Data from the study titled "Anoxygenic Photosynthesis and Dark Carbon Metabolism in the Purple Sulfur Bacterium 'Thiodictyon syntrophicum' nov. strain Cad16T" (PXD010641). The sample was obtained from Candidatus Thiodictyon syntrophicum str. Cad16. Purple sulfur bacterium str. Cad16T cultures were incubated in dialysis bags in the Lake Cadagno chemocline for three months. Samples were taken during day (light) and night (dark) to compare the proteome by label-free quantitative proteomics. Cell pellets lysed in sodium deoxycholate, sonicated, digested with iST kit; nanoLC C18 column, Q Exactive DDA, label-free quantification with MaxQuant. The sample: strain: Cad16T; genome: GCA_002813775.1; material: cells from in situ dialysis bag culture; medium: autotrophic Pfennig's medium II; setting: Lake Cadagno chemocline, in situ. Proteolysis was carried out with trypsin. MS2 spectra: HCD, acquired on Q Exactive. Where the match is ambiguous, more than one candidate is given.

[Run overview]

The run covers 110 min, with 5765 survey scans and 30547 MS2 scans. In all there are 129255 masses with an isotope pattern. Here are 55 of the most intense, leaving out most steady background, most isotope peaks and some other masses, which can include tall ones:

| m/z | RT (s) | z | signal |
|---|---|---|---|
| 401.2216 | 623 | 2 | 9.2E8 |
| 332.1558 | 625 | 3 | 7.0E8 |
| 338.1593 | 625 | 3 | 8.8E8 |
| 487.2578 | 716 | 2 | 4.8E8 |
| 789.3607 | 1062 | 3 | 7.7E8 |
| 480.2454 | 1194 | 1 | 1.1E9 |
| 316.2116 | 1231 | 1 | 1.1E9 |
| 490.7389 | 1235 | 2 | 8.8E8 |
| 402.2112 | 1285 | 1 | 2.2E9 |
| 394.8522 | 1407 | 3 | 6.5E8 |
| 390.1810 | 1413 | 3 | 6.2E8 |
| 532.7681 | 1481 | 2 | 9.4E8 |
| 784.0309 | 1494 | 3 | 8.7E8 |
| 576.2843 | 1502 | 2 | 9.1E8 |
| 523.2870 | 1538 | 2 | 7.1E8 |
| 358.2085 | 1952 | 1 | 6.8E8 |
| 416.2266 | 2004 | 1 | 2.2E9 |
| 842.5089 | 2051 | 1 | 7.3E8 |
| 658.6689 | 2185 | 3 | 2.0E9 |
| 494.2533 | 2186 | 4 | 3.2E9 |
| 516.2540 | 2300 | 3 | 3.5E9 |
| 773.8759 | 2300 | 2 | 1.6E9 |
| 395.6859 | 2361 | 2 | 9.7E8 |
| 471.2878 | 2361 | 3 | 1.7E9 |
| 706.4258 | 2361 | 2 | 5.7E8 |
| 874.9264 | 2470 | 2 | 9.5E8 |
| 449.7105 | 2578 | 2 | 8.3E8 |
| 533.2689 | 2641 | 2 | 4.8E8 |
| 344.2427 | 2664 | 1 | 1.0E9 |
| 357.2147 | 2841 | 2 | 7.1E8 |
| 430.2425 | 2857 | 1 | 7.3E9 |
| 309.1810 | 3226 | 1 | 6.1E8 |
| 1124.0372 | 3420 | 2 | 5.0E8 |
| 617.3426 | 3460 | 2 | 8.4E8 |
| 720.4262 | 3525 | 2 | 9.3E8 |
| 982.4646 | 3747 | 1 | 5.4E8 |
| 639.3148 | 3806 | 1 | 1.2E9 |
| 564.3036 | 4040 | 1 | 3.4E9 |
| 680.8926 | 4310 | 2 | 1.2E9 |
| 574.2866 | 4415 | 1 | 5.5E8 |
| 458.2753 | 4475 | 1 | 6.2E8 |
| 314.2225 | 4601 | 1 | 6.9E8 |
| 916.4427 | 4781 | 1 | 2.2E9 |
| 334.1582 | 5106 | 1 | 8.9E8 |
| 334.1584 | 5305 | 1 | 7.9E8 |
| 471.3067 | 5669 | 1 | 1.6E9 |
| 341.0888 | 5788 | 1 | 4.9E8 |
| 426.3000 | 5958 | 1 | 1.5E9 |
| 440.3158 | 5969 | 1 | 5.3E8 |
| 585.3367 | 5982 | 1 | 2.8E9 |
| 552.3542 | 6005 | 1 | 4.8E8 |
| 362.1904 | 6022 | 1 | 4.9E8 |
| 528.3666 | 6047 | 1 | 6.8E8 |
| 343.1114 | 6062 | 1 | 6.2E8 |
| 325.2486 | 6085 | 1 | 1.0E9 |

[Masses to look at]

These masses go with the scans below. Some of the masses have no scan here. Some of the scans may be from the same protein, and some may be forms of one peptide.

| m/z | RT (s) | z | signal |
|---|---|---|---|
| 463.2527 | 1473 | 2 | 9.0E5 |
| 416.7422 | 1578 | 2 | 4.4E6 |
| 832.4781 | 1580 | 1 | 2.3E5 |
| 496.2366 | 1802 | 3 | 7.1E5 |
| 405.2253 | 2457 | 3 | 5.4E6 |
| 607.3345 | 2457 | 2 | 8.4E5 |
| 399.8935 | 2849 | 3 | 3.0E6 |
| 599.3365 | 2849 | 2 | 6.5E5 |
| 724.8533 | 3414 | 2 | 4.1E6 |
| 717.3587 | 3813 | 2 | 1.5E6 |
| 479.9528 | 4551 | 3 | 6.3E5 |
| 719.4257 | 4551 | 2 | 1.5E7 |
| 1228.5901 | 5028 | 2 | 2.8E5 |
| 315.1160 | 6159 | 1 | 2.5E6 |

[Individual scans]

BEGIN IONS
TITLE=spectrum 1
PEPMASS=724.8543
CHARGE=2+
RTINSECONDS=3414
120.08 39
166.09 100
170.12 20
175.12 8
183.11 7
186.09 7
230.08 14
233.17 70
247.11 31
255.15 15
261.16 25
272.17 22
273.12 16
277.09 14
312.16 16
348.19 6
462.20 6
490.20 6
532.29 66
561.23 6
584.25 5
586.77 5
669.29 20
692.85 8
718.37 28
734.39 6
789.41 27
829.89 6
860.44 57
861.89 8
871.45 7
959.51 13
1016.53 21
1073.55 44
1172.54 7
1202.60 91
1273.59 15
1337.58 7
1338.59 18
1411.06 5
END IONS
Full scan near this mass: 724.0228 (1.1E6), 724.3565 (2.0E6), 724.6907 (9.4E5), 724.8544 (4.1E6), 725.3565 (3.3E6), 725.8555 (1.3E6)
ID: VM(+15.99)EGGVAAWPYPR (confident, 99%)
From: Pyridine nucleotide-disulfide oxidoreductase (THSYN_19115, A0A2K8UCQ2, Candidatus Thiodictyon)
Peak annotations: y1 (175.12), b2-CH4SO (183.11), b2 (247.11), y2-NH3 (255.15), y2 (272.17), int M(+15.99)E (277.09), b3-CH4SO (312.16), a5 (462.20), b5 (490.20), y4 (532.29), precursor-CH4SO^2+ (692.85), y5 (718.37), y6 (789.41), y7 (860.44), y8 (959.51), y9 (1016.53), y10 (1073.55), y11 (1202.60)

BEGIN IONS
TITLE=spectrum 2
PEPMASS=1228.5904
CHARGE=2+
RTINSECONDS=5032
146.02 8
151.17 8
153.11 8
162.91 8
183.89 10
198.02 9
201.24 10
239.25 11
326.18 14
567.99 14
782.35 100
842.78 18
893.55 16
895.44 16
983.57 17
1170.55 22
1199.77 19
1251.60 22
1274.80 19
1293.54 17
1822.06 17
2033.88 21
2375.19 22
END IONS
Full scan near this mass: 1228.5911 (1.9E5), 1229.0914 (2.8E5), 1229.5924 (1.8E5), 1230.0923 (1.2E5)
ID: AAGM(+15.99)TDIETVTVAGLDIPGYM(+15.99)NGK (possible, 60%); else none of these (possible, 40%)
From: Pyridine nucleotide-disulfide oxidoreductase (THSYN_19115, A0A2K8UCQ2, Candidatus Thiodictyon), if the peptide is right
Peak annotations: y7 (782.35), y8 (895.44), y12 (1251.60)

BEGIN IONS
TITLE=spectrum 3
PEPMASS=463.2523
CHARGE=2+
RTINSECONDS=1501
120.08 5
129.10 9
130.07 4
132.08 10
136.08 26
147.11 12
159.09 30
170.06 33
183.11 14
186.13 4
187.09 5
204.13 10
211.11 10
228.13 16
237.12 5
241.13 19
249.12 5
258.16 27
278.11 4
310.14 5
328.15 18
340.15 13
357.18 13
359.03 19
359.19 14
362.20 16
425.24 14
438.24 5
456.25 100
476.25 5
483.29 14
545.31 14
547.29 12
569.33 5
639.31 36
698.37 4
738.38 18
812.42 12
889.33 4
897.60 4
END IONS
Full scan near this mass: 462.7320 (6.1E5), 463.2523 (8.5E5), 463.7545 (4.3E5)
ID: LNELPPDK (confident, 99%)
From: Pyridine nucleotide-disulfide oxidoreductase (THSYN_19115, A0A2K8UCQ2, Candidatus Thiodictyon)
Peak annotations: y1-H2O (129.10), y1 (147.11), b2-NH3 (211.11), b2 (228.13), int PPD (310.14), b3-NH3 (340.15), b3 (357.18), y3 (359.19), y4-H2O (438.24), y4 (456.25), y5 (569.33), y6 (698.37), y7 (812.42)

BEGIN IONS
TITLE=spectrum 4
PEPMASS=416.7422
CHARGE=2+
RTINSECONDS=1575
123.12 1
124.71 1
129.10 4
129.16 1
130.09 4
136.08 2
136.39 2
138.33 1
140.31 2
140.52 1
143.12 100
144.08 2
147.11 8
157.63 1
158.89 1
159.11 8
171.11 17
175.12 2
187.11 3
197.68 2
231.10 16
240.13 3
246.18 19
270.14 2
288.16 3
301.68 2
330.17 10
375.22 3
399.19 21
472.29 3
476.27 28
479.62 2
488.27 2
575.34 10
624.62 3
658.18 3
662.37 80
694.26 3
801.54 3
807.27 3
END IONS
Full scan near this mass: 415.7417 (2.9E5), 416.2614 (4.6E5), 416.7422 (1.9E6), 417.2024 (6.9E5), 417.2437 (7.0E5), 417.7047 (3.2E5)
ID: GISVTEVK (confident, 99%)
From: Pyridine nucleotide-disulfide oxidoreductase (THSYN_19115, A0A2K8UCQ2, Candidatus Thiodictyon)
Peak annotations: y1-H2O (129.10), y1-NH3 (130.09), a2 (143.12), y1 (147.11), int SV-CO (159.11), b2 (171.11), int SV (187.11), int TE (231.10), b3-H2O (240.13), y2 (246.18), int SVT-H2O (270.14), int SVT (288.16), int VTE (330.17), y3 (375.22), y4 (476.27), y5 (575.34), y6 (662.37)

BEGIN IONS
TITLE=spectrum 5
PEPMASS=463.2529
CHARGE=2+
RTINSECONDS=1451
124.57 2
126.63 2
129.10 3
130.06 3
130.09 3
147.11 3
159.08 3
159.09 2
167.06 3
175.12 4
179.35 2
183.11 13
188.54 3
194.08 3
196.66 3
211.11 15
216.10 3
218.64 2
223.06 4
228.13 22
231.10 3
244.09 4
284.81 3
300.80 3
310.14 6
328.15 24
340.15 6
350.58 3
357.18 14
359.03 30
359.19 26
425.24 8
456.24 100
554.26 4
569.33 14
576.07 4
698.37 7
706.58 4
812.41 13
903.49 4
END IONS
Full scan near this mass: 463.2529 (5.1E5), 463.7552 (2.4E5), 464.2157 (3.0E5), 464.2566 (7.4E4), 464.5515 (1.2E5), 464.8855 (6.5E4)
Same precursor as scan 3. The peaks in common include that scan's b2, b3, y1, y3, y4, y5, y6 and y7.
ID: LNELPPDK (confident, 99%)
From: Pyridine nucleotide-disulfide oxidoreductase (THSYN_19115, A0A2K8UCQ2, Candidatus Thiodictyon)
Peak annotations: y1-H2O (129.10), y1-NH3 (130.09), y1 (147.11), b2-NH3 (211.11), int NE-CO (216.10), b2 (228.13), int NE (244.09), int PPD (310.14), b3-NH3 (340.15), b3 (357.18), y3 (359.19), y4 (456.24), y5 (569.33), y6 (698.37), y7 (812.41)

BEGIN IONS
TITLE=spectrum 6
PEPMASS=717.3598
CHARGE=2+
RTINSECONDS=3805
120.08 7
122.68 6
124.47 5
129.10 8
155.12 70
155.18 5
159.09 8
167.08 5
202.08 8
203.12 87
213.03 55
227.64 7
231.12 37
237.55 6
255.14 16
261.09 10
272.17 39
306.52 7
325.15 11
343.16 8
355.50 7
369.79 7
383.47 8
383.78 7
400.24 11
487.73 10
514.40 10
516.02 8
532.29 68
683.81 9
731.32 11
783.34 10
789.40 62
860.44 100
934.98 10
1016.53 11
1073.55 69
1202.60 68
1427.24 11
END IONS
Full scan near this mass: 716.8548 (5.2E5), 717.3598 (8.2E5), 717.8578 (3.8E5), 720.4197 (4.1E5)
ID: VMEGGVAAWPYPR isolated at M+1 (confident, 99%)
From: Pyridine nucleotide-disulfide oxidoreductase (THSYN_19115, A0A2K8UCQ2, Candidatus Thiodictyon)
Peak annotations: imm. W (159.09), a2 (203.12), b2 (231.12), y2-NH3 (255.14), int ME (261.09), y2 (272.17), int EGGV (343.16), y4 (532.29), y6 (789.40), y7 (860.44), y9 (1016.53), y10 (1073.55), y11 (1202.60)

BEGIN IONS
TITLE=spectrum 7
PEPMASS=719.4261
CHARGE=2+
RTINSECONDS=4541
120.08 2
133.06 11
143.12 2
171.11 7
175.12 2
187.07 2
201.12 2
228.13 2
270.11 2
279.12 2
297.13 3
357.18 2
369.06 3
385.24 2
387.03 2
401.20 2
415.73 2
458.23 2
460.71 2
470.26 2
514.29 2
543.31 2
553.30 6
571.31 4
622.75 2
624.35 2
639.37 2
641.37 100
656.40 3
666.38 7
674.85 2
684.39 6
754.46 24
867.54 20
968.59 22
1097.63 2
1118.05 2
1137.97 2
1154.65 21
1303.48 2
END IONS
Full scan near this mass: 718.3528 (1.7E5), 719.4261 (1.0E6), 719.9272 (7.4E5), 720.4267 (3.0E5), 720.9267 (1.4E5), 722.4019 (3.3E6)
ID: LGIGETLIPQGALR (confident, 99%)
From: Pyridine nucleotide-disulfide oxidoreductase (THSYN_19115, A0A2K8UCQ2, Candidatus Thiodictyon)
Peak annotations: a2 (143.12), b2 (171.11), y1 (175.12), int GE (187.07), int GIG (228.13), int GIGE (357.18), int IGET (401.20), b5 (470.26), a6 (543.31), b6-H2O (553.30), b6 (571.31), y6-NH3 (624.35), y6 (641.37), a7 (656.40), b7-H2O (666.38), b7 (684.39), y7 (754.46), y8 (867.54), y9 (968.59), y10 (1097.63), y11 (1154.65)

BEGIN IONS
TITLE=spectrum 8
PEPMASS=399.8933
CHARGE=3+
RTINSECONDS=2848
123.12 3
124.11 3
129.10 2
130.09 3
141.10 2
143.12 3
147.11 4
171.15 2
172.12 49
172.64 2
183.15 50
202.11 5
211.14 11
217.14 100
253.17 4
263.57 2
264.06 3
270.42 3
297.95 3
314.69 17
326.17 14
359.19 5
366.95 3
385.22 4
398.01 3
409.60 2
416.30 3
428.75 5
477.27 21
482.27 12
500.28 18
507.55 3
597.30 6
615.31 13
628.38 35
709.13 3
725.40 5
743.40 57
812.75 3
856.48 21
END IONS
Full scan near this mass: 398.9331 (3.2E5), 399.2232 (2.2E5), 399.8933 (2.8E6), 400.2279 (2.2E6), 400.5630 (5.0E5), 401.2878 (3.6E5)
ID: MIPIDIRPDK (confident, 99%)
From: Poly(3-hydroxyalkanoate) polymerase subunit PhaC (THSYN_06910, A0A2K8U579, Candidatus Thiodictyon)
Peak annotations: y1-H2O (129.10), y1-NH3 (130.09), y1 (147.11), int IP-CO (183.15), int IP (211.14), a2 (217.14), y5^2+ (314.69), int PID (326.17), y3 (359.19), int DIR (385.22), y7^2+ (428.75), y8^2+ (477.27), int DIRP (482.27), y5 (628.38), y6-H2O (725.40), y6 (743.40), y7 (856.48)

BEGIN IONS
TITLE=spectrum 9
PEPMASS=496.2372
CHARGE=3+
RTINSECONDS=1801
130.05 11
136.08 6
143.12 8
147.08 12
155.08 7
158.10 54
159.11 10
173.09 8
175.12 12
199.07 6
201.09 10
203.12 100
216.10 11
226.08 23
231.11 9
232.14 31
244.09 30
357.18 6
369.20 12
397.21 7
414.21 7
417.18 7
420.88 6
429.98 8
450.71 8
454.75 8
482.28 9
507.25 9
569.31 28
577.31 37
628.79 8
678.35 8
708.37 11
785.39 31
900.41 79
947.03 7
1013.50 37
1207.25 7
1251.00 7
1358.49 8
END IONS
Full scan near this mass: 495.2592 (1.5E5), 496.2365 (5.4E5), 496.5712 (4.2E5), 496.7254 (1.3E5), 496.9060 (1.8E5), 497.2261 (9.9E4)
ID: MVNEIDSESLHGR (confident, 99%)
From: Sulfurtransferase (THSYN_17310, A0A2K8UAB8, Candidatus Thiodictyon)
Peak annotations: y1 (175.12), a2 (203.12), int NE-CO (216.10), int NE-H2O (226.08), b2 (231.11), y2 (232.14), int NE (244.09), int NEI (357.18), y3 (369.20), y8^2+ (450.71), y4 (482.28), y9^2+ (507.25), y5 (569.31), y11^2+ (628.79), y7 (785.39), y8 (900.41), y9 (1013.50)

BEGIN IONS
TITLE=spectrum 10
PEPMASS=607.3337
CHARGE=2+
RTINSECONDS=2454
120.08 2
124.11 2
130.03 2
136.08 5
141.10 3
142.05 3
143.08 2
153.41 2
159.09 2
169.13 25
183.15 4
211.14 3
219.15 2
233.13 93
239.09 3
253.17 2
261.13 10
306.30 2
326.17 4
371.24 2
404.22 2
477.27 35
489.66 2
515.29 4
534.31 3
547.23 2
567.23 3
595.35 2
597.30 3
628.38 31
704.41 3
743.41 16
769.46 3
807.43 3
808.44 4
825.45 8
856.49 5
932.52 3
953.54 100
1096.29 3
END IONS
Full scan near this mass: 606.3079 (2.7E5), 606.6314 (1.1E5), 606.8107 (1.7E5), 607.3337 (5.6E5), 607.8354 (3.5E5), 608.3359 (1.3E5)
Against scan 8, this peptide measures about 15.99 Da heavier. The peaks in common include scan 8's y5, y6, y7 and y8^2+.
ID: M(+15.99)IPIDIRPDK (confident, 99%)
From: Poly(3-hydroxyalkanoate) polymerase subunit PhaC (THSYN_06910, A0A2K8U579, Candidatus Thiodictyon)
Peak annotations: int IP-CO (183.15), int IP (211.14), a2 (233.13), b2 (261.13), int PID (326.17), y8^2+ (477.27), y4 (515.29), int PIDIR (595.35), y5 (628.38), y6 (743.41), y7 (856.49), y8 (953.54)

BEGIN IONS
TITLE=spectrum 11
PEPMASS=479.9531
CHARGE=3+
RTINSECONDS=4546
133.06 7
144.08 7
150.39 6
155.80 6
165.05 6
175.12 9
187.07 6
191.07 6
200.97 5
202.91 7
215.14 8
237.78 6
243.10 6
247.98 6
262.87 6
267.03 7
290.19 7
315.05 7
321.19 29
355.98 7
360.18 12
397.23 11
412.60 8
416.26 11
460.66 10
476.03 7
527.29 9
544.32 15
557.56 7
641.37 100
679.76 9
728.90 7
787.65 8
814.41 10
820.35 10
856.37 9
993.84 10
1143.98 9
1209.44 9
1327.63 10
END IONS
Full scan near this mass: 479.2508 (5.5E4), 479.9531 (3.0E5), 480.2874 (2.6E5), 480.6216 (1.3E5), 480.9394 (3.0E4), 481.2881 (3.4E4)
ID: LGIGETLIPQGALR (probable, 90%)
From: Pyridine nucleotide-disulfide oxidoreductase (THSYN_19115, A0A2K8UCQ2, Candidatus Thiodictyon)
Peak annotations: y1 (175.12), y6^2+ (321.19), y4 (416.26), y5-NH3 (527.29), y5 (544.32), y6 (641.37)

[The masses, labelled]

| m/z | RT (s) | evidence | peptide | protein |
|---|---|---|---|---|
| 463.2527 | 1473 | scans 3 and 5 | LNELPPDK | Pyridine nucleotide-disulfide oxidoreductase (A0A2K8UCQ2) |
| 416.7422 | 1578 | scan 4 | GISVTEVK | Pyridine nucleotide-disulfide oxidoreductase (A0A2K8UCQ2) |
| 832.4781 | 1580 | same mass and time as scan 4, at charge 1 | GISVTEVK | Pyridine nucleotide-disulfide oxidoreductase (A0A2K8UCQ2) |
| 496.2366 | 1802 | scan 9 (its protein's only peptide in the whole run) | MVNEIDSESLHGR | Sulfurtransferase (A0A2K8UAB8) (rests on one peptide) |
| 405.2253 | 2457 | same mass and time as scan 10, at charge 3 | M(+15.99)IPIDIRPDK | Poly(3-hydroxyalkanoate) polymerase subunit PhaC (A0A2K8U579) |
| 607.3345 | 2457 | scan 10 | M(+15.99)IPIDIRPDK | Poly(3-hydroxyalkanoate) polymerase subunit PhaC (A0A2K8U579) |
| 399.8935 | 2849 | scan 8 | MIPIDIRPDK | Poly(3-hydroxyalkanoate) polymerase subunit PhaC (A0A2K8U579) |
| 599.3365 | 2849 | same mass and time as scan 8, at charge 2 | MIPIDIRPDK | Poly(3-hydroxyalkanoate) polymerase subunit PhaC (A0A2K8U579) |
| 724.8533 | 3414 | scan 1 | VM(+15.99)EGGVAAWPYPR | Pyridine nucleotide-disulfide oxidoreductase (A0A2K8UCQ2) |
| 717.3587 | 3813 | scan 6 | VMEGGVAAWPYPR isolated at M+1 | Pyridine nucleotide-disulfide oxidoreductase (A0A2K8UCQ2) |
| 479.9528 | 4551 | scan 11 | LGIGETLIPQGALR | Pyridine nucleotide-disulfide oxidoreductase (A0A2K8UCQ2) |
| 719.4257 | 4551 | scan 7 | LGIGETLIPQGALR | Pyridine nucleotide-disulfide oxidoreductase (A0A2K8UCQ2) |
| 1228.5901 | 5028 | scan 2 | AAGM(+15.99)TDIETVTVAGLDIPGYM(+15.99)NGK (uncertain) | Pyridine nucleotide-disulfide oxidoreductase (A0A2K8UCQ2), if the peptide is right |
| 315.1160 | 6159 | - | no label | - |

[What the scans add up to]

- Scans 1, 3, 4, 5, 6, 7 and 11: 4 peptides of Pyridine nucleotide-disulfide oxidoreductase (THSYN_19115, A0A2K8UCQ2, Candidatus Thiodictyon). These scans cover residues 467-474, 499-512, 515-522 and 553-565 of its 567 residues. Scan 2 may belong here too.